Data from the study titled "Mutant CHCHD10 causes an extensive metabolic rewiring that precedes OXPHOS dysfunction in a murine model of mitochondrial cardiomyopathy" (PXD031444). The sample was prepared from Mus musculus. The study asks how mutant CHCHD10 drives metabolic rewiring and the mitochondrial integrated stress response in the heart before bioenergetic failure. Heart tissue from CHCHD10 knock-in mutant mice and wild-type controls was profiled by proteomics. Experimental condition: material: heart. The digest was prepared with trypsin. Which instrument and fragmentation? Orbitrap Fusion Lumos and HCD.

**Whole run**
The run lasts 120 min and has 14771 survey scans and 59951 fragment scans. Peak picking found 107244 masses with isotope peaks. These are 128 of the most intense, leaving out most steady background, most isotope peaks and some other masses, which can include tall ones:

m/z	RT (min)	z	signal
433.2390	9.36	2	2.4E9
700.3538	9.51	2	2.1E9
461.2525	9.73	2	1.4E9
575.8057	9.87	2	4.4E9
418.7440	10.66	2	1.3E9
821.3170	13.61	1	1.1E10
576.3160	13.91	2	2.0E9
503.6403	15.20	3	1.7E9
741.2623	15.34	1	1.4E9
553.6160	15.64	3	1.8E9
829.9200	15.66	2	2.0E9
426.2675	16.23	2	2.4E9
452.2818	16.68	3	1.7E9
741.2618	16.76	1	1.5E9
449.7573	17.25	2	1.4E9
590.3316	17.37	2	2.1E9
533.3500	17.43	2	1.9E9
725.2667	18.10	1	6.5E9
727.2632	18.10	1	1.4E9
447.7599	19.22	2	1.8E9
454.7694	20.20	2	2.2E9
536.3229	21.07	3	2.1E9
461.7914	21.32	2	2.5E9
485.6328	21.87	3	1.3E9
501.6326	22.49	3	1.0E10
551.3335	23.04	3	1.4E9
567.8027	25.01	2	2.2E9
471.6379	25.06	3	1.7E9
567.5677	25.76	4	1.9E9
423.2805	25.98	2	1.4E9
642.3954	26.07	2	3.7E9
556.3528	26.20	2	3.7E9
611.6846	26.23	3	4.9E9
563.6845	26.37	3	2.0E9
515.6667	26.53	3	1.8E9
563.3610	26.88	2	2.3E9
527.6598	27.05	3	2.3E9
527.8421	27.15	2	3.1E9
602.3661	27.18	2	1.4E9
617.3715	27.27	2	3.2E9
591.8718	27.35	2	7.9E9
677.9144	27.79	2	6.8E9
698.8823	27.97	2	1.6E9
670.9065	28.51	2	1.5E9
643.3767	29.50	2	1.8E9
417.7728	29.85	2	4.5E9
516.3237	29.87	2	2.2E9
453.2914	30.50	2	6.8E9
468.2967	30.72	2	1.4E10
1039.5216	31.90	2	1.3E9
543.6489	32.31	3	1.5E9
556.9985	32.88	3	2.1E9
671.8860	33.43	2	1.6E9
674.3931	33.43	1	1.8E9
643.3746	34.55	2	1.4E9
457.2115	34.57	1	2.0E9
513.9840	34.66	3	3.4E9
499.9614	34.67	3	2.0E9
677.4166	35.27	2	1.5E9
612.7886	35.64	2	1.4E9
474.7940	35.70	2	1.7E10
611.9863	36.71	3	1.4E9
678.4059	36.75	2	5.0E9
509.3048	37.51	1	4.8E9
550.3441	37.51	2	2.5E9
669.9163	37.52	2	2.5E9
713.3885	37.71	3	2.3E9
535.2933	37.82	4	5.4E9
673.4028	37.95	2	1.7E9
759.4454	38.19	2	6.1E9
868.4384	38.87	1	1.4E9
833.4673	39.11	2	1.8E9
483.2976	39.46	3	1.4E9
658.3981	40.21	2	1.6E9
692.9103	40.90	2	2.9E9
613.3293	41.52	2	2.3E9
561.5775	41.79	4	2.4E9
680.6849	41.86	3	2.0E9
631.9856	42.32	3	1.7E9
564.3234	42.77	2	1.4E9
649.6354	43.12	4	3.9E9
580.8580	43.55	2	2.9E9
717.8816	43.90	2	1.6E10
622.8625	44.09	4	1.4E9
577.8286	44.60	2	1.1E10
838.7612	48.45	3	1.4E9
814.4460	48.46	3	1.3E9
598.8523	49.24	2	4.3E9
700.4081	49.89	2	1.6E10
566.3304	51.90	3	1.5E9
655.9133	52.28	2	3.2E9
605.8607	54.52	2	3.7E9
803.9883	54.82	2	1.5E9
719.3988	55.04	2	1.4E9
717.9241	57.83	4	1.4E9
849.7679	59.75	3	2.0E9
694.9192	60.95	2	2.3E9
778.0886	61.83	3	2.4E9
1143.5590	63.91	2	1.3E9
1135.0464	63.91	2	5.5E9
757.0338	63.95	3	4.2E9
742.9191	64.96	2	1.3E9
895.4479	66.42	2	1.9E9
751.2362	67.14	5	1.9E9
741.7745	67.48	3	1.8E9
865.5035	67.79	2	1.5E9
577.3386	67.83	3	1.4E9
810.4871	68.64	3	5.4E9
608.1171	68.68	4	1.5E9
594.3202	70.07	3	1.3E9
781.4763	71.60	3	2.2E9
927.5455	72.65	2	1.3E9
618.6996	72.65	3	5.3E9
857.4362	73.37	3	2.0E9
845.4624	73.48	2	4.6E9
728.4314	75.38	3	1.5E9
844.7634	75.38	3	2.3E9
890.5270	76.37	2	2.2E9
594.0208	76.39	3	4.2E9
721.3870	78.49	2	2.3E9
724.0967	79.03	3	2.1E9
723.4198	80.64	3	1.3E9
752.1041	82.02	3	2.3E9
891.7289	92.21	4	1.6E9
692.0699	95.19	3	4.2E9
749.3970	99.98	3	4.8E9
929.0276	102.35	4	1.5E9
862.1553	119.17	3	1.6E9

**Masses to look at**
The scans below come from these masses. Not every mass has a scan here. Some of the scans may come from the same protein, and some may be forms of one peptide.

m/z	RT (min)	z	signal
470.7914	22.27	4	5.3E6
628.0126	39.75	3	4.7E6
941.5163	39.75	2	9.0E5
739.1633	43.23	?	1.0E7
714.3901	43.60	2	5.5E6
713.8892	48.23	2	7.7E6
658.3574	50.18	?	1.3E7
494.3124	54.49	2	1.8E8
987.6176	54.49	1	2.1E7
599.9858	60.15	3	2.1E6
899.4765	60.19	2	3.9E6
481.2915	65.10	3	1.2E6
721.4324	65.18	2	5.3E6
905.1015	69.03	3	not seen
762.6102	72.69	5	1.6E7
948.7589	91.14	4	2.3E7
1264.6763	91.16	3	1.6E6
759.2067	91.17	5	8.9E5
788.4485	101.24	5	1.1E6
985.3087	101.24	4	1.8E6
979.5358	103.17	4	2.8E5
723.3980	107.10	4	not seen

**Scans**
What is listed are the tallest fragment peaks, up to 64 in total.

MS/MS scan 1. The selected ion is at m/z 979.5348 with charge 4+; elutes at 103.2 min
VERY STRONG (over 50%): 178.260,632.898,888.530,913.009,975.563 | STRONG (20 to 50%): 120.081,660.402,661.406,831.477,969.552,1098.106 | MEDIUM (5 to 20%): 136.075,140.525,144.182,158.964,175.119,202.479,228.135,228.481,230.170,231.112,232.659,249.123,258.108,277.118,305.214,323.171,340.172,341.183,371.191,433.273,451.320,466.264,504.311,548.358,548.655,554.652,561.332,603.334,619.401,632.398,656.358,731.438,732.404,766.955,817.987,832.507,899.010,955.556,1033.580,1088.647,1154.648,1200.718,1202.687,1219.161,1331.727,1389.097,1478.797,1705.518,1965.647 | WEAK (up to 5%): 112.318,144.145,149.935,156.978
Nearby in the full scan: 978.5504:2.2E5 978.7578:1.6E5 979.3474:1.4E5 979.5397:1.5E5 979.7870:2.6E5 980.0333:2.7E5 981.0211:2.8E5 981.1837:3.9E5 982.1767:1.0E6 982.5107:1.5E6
Sequence: [TMTpro]-QAGVATK[TMTpro]GPNEYIQEIEFENLSPGSVIIFR
Conf.: 99%
Source protein: Glycogen debranching enzyme (Agl, F8VPN4)
Interpreted peaks:
- 120.08: F immonium
- 136.08: Y immonium
- 175.12: y1
- 228.14: internal-NL
- 249.12: internal-EF-CO
- 258.11: internal-QE
- 277.12: internal-EF
- 305.21: intact tag
- 341.18: internal-PGSV
- 371.19: internal-IQE
- 433.27: b1
- 504.31: b2
- 548.36: y4
- 561.33: b3
- 632.90: b7++
- 660.40: b4
- 661.41: b8++
- 731.44: b5
- 766.96: b10++
- 831.48: b11++
- 888.53: y8
- 913.01: b12++
- 969.55: b13++
- 975.56: y9
- 1033.58: b14++
- 1088.65: y10
- 1098.11: b15++
- 1154.65: b16++
- 1202.69: y11
- 1219.16: b17++
- 1331.73: y12
- 1478.80: y13

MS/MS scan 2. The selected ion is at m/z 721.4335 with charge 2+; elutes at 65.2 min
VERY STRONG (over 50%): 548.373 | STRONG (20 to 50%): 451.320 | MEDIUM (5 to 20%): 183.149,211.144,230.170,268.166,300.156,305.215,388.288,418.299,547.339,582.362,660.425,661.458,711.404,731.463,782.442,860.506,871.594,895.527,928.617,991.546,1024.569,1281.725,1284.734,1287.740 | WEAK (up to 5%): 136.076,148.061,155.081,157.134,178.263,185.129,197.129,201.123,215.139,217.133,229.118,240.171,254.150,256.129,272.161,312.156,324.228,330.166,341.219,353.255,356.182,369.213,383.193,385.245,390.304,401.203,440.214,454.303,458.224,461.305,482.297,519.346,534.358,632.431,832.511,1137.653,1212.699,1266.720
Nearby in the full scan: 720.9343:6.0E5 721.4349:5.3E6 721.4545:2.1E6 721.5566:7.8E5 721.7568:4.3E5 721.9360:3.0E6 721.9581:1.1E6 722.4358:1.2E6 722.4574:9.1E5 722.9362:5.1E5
Sequence: [TMTpro]-LELAEMK[TMTpro]
Conf.: 99%
Source protein: c-Myc-binding protein (Mycbp, Q9EQS3)
Interpreted peaks:
- 305.22: intact tag
- 390.30: a1
- 418.30: b1
- 451.32: y1
- 519.35: a2
- 547.34: b2
- 582.36: y2
- 632.43: a3
- 660.43: b3
- 711.40: y3
- 731.46: b4
- 782.44: y4
- 832.51: a5
- 860.51: b5
- 895.53: y5
- 991.55: b6
- 1024.57: y6

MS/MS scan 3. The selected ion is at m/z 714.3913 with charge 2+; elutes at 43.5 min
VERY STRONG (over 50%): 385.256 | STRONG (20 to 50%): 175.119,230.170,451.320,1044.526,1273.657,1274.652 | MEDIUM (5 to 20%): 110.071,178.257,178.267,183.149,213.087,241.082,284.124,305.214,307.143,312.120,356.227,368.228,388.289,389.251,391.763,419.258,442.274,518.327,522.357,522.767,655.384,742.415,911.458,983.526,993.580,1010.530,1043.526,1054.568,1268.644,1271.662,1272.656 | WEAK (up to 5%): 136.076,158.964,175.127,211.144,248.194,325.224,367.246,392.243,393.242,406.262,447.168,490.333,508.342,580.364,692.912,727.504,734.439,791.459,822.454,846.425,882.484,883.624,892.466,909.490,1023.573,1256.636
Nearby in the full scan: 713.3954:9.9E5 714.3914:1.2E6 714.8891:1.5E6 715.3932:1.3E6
Sequence: [TMTpro]-NVHSWDPLR
Conf.: 98%
Source protein: NLR family member X1 (Nlrx1, Q3TL44)
Interpreted peaks:
- 110.07: H immonium
- 175.12: y1
- 305.21: intact tag
- 367.25: y3-H2O
- 368.23: y3-NH3
- 385.26: y3
- 419.26: b1
- 490.33: a2
- 518.33: b2
- 655.38: b3
- 742.42: b4
- 1043.53: b6

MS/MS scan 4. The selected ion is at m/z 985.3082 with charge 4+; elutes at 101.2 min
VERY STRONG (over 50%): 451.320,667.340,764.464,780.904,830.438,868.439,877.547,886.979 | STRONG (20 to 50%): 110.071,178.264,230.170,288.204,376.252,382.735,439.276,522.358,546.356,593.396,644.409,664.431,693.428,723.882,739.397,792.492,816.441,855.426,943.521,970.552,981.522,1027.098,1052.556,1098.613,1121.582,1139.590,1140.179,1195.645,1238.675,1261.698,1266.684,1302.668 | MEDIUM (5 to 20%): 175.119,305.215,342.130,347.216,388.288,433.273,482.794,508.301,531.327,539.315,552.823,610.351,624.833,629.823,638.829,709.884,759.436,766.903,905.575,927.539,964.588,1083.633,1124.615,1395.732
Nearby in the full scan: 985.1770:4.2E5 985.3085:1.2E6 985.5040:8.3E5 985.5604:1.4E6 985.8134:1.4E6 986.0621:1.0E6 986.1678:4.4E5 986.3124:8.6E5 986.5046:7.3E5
Sequence: [TMTpro]-AYAEELASHGLNVILISQEEEK[TMTpro]LQAAAK[TMTpro]
Conf.: 99%
Source protein: Inactive hydroxysteroid dehydrogenase-like protein 1 (Hsdl1, Q8BTX9)
Interpreted peaks:
- 110.07: H immonium
- 305.22: intact tag
- 376.25: b1
- 451.32: y1
- 522.36: y2
- 539.32: b2
- 593.40: y3
- 610.35: b3
- 629.82: b9-H2O++
- 638.83: b9++
- 664.43: y4
- 667.34: b10++
- 723.88: b11++
- 739.40: b4
- 780.90: b12++
- 792.49: y5
- 830.44: b13++
- 868.44: b5
- 886.98: b14++
- 905.58: y6
- 943.52: b15++
- 970.55: y12++
- 981.52: b6
- 1027.10: y13++
- 1052.56: b7
- 1083.63: y14++
- 1098.61: b18-H2O++
- 1121.58: b8-H2O
- 1139.59: b8
- 1140.18: y15++
Looks chimeric with: [TMTpro]-QLFALSC[Carbamidomethyl]AAEEQGM[Oxidation]LPEDLSGVIR/3 at m/z 985.51, with y1 175.12, y2 288.20, y5 531.33, b2 546.36, y6 644.41, b3 693.43, y7 759.44, b4 764.46, b5 877.55, b7 1124.62, b8 1195.65, b9 1266.68, y12 1302.67, b10 1395.73

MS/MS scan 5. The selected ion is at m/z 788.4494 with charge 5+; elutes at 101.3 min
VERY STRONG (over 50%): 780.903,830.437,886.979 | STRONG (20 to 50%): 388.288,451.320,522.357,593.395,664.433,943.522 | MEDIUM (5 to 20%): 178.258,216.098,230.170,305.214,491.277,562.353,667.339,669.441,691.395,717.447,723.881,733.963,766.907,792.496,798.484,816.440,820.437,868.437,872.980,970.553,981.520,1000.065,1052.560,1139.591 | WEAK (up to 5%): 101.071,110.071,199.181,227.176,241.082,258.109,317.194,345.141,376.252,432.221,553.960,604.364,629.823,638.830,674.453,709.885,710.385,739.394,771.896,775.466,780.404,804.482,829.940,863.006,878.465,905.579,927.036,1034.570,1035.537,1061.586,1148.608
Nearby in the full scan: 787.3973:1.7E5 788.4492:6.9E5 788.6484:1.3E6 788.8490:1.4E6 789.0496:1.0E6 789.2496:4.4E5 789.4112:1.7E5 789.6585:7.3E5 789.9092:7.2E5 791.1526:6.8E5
The same neutral mass as scan 4, in a different charge state and at about the same time. The peaks in common include scan 4's b15++, y1, y2, y3, y4, y5, y6 and y12++.
Sequence: [TMTpro]-AYAEELASHGLNVILISQEEEK[TMTpro]LQAAAK[TMTpro]
Conf.: 99%
Source protein: Inactive hydroxysteroid dehydrogenase-like protein 1 (Hsdl1, Q8BTX9)
Interpreted peaks:
- 101.07: Q immonium
- 110.07: H immonium
- 199.18: internal-IL-CO
- 216.10: internal-SQ
- 227.18: internal-IL
- 258.11: internal-QE
- 305.21: intact tag
- 345.14: internal-SQE
- 376.25: b1
- 451.32: y1
- 522.36: y2
- 562.35: internal-EK[TMTpro]
- 593.40: y3
- 629.82: b9-H2O++
- 638.83: b9++
- 664.43: y4
- 667.34: b10++
- 669.44: y7++
- 674.45: internal-K[TMTpro]LQ
- 691.40: internal-EEK[TMTpro]
- 723.88: b11++
- 733.96: y8++
- 739.39: b4
- 771.90: b12-H2O++
- 775.47: y5-NH3
- 780.90: b12++
- 792.50: y5
- 798.48: y9++
- 804.48: internal-EEK[TMTpro]L
- 820.44: internal-EEEK[TMTpro]
- 830.44: b13++
- 863.01: y10++
- 868.44: b5
- 878.47: b14-NH3++
- 886.98: b14++
- 905.58: y6
- 927.04: y11++
- 943.52: b15++
- 970.55: y12++
- 981.52: b6
- 1000.07: b16++
- 1034.57: b17-H2O++
- 1052.56: b7
- 1139.59: b8

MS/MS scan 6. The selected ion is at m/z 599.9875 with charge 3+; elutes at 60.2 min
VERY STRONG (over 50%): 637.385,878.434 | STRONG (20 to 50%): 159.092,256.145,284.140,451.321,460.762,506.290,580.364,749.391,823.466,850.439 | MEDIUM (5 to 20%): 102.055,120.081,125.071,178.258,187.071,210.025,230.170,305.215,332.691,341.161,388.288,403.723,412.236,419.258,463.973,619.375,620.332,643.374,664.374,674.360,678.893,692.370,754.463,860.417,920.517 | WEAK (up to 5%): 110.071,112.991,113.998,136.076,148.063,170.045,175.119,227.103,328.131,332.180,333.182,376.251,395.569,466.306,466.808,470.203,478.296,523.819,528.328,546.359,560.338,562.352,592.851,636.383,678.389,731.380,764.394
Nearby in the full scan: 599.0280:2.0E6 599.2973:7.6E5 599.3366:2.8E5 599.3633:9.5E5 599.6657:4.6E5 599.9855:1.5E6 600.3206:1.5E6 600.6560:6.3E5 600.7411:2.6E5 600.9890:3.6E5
Sequence: [TMTpro]-NSWGEPWGEK[TMTpro]
Conf.: 99%
Source protein: Cathepsin Z (Ctsz, Q9WUU7)
Interpreted peaks:
- 102.06: E immonium
- 159.09: W immonium
- 187.07: internal-GE
- 227.10: internal-EP
- 256.15: internal-PW-CO
- 284.14: internal-PW
- 305.22: intact tag
- 341.16: internal-PWG
- 403.72: y4-NH3++
- 412.24: y4++
- 419.26: b1
- 451.32: y1
- 460.76: y5++
- 470.20: internal-WGEP
- 478.30: a2
- 506.29: b2
- 562.35: y2-H2O
- 580.36: y2
- 619.38: y3-H2O
- 637.39: y3
- 664.37: a3
- 674.36: b3-H2O
- 692.37: b3
- 731.38: b4-H2O
- 749.39: b4
- 823.47: y4
- 850.44: a5
- 860.42: b5-H2O
- 878.43: b5
- 920.52: y5

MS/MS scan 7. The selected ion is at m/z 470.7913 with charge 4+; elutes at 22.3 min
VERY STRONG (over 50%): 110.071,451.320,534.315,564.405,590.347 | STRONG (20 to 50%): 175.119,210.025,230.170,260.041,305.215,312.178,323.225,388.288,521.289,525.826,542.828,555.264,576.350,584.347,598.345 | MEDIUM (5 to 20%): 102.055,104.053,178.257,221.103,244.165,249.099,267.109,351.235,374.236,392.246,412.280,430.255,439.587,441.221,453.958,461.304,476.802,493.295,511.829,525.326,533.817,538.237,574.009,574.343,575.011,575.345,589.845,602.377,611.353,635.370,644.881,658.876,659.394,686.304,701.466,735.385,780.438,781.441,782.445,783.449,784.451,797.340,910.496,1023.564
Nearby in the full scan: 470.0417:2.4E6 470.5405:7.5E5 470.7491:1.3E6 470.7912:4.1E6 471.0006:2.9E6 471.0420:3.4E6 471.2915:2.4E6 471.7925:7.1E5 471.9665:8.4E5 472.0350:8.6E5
Sequence: [TMTpro]-SEPK[TMTpro]EHLK[TMTpro]
Conf.: 99%
Source protein: Glycogen debranching enzyme (Agl, F8VPN4)
Interpreted peaks:
- 102.06: E immonium
- 110.07: H immonium
- 305.22: intact tag
- 351.24: y3++
- 392.25: b1
- 439.59: b6+++
- 451.32: y1
- 453.96: y6+++
- 493.30: a2
- 521.29: b2
- 525.83: b4++
- 564.41: y2
- 590.35: b5++
- 658.88: b6++
- 701.47: y3

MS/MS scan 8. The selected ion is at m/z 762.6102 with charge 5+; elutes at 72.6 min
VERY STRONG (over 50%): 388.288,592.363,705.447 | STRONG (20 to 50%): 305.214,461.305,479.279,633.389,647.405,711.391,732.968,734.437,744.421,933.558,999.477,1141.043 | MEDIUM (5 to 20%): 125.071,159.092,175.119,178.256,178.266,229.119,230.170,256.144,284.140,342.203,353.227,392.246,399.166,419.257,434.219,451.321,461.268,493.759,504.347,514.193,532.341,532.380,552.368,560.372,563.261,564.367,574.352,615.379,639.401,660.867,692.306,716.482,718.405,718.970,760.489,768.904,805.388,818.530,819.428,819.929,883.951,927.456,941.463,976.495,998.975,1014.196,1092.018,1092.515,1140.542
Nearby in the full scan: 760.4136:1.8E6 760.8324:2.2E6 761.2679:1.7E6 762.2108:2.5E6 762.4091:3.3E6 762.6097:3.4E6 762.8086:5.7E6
Sequence: [TMTpro]-SSILLDVK[TMTpro]PWDDETDM[Oxidation]TK[TMTpro]LEEC[Carbamidomethyl]VR isolated at M+1
Conf.: 85%
Alternative assignments: [TMTpro]-SSILLDVK[TMTpro]PW[Oxidation]DDETDMTK[TMTpro]LEEC[Carbamidomethyl]VR isolated at M+1 (10%)
Source protein: Elongation factor 1-beta (Eef1b, O70251)
Interpreted peaks (best match):
- 159.09: W immonium
- 175.12: y1
- 305.21: intact tag
- 342.20: internal-LLD
- 392.25: b1
- 399.17: internal-PWD
- 434.22: y3
- 461.27: b2-H2O
- 479.28: b2
- 514.19: internal-PWDD
- 563.26: y4
- 564.37: a3
- 574.35: b3-H2O
- 592.36: b3
- 647.41: internal-DVK[TMTpro]
- 660.87: y8-H2O++
- 692.31: y5
- 705.45: b4
- 732.97: b8++
- 760.49: internal-LDVK[TMTpro]
- 805.39: y6
- 818.53: b5
- 933.56: b6

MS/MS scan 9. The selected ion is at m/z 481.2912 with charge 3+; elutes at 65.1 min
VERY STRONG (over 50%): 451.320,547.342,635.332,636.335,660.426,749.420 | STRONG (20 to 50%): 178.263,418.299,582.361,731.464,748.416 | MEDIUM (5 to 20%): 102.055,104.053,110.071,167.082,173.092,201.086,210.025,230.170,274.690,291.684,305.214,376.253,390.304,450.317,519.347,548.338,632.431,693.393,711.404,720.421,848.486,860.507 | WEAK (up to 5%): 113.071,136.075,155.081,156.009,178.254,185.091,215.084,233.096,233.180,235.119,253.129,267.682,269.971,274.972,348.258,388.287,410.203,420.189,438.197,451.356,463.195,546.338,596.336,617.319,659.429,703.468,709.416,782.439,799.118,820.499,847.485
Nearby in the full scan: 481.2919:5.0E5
The same neutral mass as scan 2, at another charge and at about the same time. Recurring here: that scan's b2, b3, b4, b5, y1, y2, y3 and y4.
Sequence: [TMTpro]-LELAEMK[TMTpro]
Conf.: 99%
Source protein: c-Myc-binding protein (Mycbp, Q9EQS3)
Interpreted peaks:
- 102.06: E immonium
- 104.05: M immonium
- 173.09: internal-AE-CO
- 201.09: internal-AE
- 291.68: y2++
- 305.21: intact tag
- 390.30: a1
- 418.30: b1
- 451.32: y1
- 519.35: a2
- 547.34: b2
- 582.36: y2
- 632.43: a3
- 660.43: b3
- 693.39: y3-H2O
- 703.47: a4
- 711.40: y3
- 731.46: b4
- 782.44: y4
- 860.51: b5

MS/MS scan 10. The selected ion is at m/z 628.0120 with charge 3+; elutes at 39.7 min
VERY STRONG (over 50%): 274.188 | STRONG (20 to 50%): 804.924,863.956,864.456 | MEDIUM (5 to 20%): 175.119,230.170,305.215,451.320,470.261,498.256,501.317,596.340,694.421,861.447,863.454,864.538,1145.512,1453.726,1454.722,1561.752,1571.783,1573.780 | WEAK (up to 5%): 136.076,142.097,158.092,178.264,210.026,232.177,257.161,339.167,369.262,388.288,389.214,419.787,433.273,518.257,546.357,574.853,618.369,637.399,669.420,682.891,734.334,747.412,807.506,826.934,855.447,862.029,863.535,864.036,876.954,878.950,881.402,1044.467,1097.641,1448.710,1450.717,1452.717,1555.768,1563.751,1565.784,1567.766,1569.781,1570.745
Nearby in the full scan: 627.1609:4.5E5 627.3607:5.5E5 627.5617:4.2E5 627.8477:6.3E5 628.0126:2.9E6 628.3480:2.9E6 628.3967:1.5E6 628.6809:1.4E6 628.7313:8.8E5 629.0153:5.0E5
Sequence: [TMTpro]-K[TMTpro]TYFSEEDVR
Conf.: 99%
Source protein: NLR family member X1 (Nlrx1, Q3TL44)
Interpreted peaks:
- 136.08: Y immonium
- 158.09: y1-NH3
- 175.12: y1
- 257.16: y2-NH3
- 274.19: y2
- 305.22: intact tag
- 369.26: b1++
- 389.21: y3
- 419.79: b2++
- 501.32: b3++
- 518.26: y4
- 574.85: b4++
- 618.37: b5++
- 682.89: b6++
- 734.33: y6
- 747.41: b7++
- 804.92: b8++
- 881.40: y7
- 1044.47: y8
- 1145.51: y9

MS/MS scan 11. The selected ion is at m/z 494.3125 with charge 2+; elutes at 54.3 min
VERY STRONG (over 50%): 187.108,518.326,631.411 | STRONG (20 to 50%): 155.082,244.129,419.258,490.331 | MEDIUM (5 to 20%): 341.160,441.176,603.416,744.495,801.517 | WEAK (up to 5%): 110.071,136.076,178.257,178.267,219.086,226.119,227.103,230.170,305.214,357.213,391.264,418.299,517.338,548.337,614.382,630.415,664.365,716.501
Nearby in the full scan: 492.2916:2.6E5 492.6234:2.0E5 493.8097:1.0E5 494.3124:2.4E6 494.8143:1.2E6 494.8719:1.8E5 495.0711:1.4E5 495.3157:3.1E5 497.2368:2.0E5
Sequence: [TMTpro]-NVIIGPA
Conf.: 98%
Source protein: Protein-glutamine gamma-glutamyltransferase 2 (Tgm2, P21981)
Interpreted peaks:
- 155.08: internal-GP
- 187.11: y2
- 226.12: y3-H2O
- 244.13: y3
- 305.21: intact tag
- 357.21: y4
- 391.26: a1
- 419.26: b1
- 490.33: a2
- 518.33: b2
- 603.42: a3
- 614.38: b3-NH3
- 631.41: b3
- 716.50: a4
- 744.50: b4
- 801.52: b5

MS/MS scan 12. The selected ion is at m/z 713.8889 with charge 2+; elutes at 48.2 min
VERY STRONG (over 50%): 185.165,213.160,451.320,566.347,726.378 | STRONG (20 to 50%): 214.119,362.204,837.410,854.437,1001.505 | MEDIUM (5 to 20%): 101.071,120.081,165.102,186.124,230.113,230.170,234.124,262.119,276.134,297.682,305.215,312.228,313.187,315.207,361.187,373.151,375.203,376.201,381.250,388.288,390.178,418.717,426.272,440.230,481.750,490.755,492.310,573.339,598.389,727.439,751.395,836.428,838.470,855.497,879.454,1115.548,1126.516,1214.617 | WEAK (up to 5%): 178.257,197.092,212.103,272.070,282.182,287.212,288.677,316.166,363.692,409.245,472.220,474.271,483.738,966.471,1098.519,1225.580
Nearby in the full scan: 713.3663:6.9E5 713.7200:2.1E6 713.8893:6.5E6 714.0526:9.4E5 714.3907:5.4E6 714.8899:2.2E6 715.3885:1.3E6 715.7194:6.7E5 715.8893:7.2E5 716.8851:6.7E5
Sequence: LVVNFQC[Carbamidomethyl]DK[TMTpro]
Conf.: 99%
Source protein: Protein-glutamine gamma-glutamyltransferase 2 (Tgm2, P21981)
Interpreted peaks:
- 101.07: Q immonium
- 120.08: F immonium
- 185.17: a2
- 186.12: internal-VN-CO
- 213.16: b2
- 214.12: internal-VN
- 234.12: internal-NF-CO
- 262.12: internal-NF
- 276.13: internal-FQ
- 305.22: intact tag
- 312.23: b3
- 313.19: internal-VVN
- 361.19: internal-VNF
- 390.18: internal-NFQ
- 409.25: b4-NH3
- 418.72: y4-H2O++
- 426.27: b4
- 451.32: y1
- 566.35: y2
- 573.34: b5
- 726.38: y3
- 836.43: y4-H2O
- 837.41: y4-NH3
- 854.44: y4
- 1001.51: y5
- 1098.52: y6-NH3
- 1115.55: y6
- 1214.62: y7

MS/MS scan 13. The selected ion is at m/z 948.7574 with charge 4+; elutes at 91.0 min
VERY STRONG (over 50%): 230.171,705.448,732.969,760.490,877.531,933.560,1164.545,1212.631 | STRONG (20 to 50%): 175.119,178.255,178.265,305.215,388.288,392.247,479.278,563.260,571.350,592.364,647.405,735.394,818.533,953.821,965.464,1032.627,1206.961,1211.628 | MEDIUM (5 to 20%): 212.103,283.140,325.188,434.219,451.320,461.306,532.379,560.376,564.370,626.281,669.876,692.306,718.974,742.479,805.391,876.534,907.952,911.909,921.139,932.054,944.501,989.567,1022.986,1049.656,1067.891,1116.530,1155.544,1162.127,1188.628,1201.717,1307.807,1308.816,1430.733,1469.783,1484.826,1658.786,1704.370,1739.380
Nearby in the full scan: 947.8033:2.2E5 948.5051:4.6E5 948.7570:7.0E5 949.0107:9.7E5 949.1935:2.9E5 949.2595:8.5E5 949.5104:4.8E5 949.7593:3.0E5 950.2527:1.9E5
Sequence: [TMTpro]-SSILLDVK[TMTpro]PWDDETDMTK[TMTpro]LEEC[Carbamidomethyl]VR
Conf.: 99%
Source protein: Elongation factor 1-beta (Eef1b, O70251)
Interpreted peaks:
- 175.12: y1
- 305.22: intact tag
- 392.25: b1
- 434.22: y3
- 479.28: b2
- 532.38: internal-VK[TMTpro]
- 563.26: y4
- 564.37: a3
- 592.36: b3
- 647.41: internal-DVK[TMTpro]
- 669.88: y8++
- 692.31: y5
- 705.45: b4
- 732.97: b8++
- 735.39: y9++
- 760.49: internal-LDVK[TMTpro]
- 805.39: y6
- 818.53: b5
- 907.95: y12++
- 932.05: b11++
- 933.56: b6
- 944.50: p-NH3++++
- 953.82: y18+++
- 965.46: y13++
- 989.57: b12++
- 1022.99: y14++
- 1032.63: b7
- 1155.54: y16-H2O++
- 1162.13: b15++
- 1164.55: y16++
- 1469.78: y9

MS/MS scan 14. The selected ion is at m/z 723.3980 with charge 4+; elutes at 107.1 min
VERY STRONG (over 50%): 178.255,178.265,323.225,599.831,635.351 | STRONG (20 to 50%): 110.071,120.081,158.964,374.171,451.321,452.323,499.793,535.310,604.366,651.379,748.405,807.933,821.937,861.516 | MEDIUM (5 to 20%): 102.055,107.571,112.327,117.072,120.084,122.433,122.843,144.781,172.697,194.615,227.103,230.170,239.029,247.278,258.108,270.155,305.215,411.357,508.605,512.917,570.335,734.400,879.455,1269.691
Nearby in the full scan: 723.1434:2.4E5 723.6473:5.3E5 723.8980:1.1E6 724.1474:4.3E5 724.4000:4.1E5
Sequence: none found

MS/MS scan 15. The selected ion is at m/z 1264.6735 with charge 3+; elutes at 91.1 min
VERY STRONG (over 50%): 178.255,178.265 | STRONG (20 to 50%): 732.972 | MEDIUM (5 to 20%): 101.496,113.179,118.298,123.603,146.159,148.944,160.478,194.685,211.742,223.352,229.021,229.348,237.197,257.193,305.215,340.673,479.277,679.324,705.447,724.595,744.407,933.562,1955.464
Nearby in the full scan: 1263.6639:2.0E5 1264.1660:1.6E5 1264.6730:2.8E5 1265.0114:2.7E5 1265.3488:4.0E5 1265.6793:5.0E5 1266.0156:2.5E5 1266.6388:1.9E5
The same neutral mass as scan 13, in a different charge state and at about the same time. Shared peaks include scan 13's b2, b4, b6 and b8++.
Sequence: [TMTpro]-SSILLDVK[TMTpro]PWDDETDMTK[TMTpro]LEEC[Carbamidomethyl]VR
Conf.: 60%
Source protein: Elongation factor 1-beta (Eef1b, O70251), if the peptide is right
Interpreted peaks:
- 305.22: intact tag
- 479.28: b2
- 705.45: b4
- 732.97: b8++
- 933.56: b6

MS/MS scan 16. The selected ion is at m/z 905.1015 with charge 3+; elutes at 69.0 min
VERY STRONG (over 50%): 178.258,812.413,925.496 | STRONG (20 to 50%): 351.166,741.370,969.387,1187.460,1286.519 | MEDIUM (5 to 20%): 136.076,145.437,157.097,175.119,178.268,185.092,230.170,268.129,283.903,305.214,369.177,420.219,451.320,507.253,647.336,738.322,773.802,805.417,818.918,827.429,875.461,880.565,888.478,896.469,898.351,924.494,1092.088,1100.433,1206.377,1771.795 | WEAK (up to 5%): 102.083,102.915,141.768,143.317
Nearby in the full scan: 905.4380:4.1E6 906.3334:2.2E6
Sequence: [TMTpro]-SAYDALP[Oxidation]STTVVSMAC[Carbamidomethyl]C[Carbamidomethyl]ASGSTR isolated at M+1
Conf.: 90%
Source protein: Glycogen debranching enzyme (Agl, F8VPN4)
Interpreted peaks:
- 136.08: Y immonium
- 175.12: y1
- 305.21: intact tag
- 420.22: y4
- 507.25: y5
- 738.32: y7
- 741.37: b4
- 812.41: b5
- 898.35: y8
- 925.50: b6
- 969.39: y9
- 1100.43: y10
- 1187.46: y11
- 1286.52: y12

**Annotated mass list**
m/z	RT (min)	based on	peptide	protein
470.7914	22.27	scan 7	[TMTpro]-SEPK[TMTpro]EHLK[TMTpro]	Agl
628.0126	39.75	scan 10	[TMTpro]-K[TMTpro]TYFSEEDVR	Nlrx1
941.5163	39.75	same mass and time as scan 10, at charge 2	[TMTpro]-K[TMTpro]TYFSEEDVR	Nlrx1
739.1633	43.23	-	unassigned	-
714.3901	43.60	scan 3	[TMTpro]-NVHSWDPLR	Nlrx1
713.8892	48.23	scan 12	LVVNFQC[Carbamidomethyl]DK[TMTpro]	Tgm2
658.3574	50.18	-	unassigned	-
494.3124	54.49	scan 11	[TMTpro]-NVIIGPA	Tgm2
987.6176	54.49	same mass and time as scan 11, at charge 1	[TMTpro]-NVIIGPA	Tgm2
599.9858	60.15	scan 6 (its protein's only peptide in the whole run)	[TMTpro]-NSWGEPWGEK[TMTpro]	Ctsz (rests on one peptide)
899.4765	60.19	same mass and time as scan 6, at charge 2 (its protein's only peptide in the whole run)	[TMTpro]-NSWGEPWGEK[TMTpro]	Ctsz (rests on one peptide)
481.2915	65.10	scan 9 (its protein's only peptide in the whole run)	[TMTpro]-LELAEMK[TMTpro]	Mycbp (rests on one peptide)
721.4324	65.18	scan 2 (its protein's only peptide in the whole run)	[TMTpro]-LELAEMK[TMTpro]	Mycbp (rests on one peptide)
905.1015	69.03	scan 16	[TMTpro]-SAYDALP[Oxidation]STTVVSMAC[Carbamidomethyl]C[Carbamidomethyl]ASGSTR isolated at M+1	Agl
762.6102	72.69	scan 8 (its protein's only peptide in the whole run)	[TMTpro]-SSILLDVK[TMTpro]PWDDETDM[Oxidation]TK[TMTpro]LEEC[Carbamidomethyl]VR isolated at M+1 (site uncertain)	Eef1b (rests on one peptide)
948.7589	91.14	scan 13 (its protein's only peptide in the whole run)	[TMTpro]-SSILLDVK[TMTpro]PWDDETDMTK[TMTpro]LEEC[Carbamidomethyl]VR	Eef1b (rests on one peptide)
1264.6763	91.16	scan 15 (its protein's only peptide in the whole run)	[TMTpro]-SSILLDVK[TMTpro]PWDDETDMTK[TMTpro]LEEC[Carbamidomethyl]VR (uncertain)	Eef1b, if the peptide is right (rests on one peptide)
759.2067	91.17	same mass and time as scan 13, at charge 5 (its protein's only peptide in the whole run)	[TMTpro]-SSILLDVK[TMTpro]PWDDETDMTK[TMTpro]LEEC[Carbamidomethyl]VR	Eef1b (rests on one peptide)
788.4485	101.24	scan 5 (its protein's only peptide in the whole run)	[TMTpro]-AYAEELASHGLNVILISQEEEK[TMTpro]LQAAAK[TMTpro]	Hsdl1 (rests on one peptide)
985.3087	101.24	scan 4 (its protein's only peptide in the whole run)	[TMTpro]-AYAEELASHGLNVILISQEEEK[TMTpro]LQAAAK[TMTpro]	Hsdl1 (rests on one peptide)
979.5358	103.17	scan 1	[TMTpro]-QAGVATK[TMTpro]GPNEYIQEIEFENLSPGSVIIFR	Agl
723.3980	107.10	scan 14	unassigned	-

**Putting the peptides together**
- Scans 1, 7 and 16: 3 peptides of Glycogen debranching enzyme (Agl, F8VPN4). These scans cover residues 327-334, 636-658 and 820-849 of its 1532 residues.
- Scans 3 and 10: 2 peptides of NLR family member X1 (Nlrx1, Q3TL44). These scans cover residues 441-450 and 920-928 of its 975 residues.
- Scans 11 and 12: 2 peptides of Protein-glutamine gamma-glutamyltransferase 2 (Tgm2, P21981). These scans cover residues 663-671 and 680-686 of its 686 residues.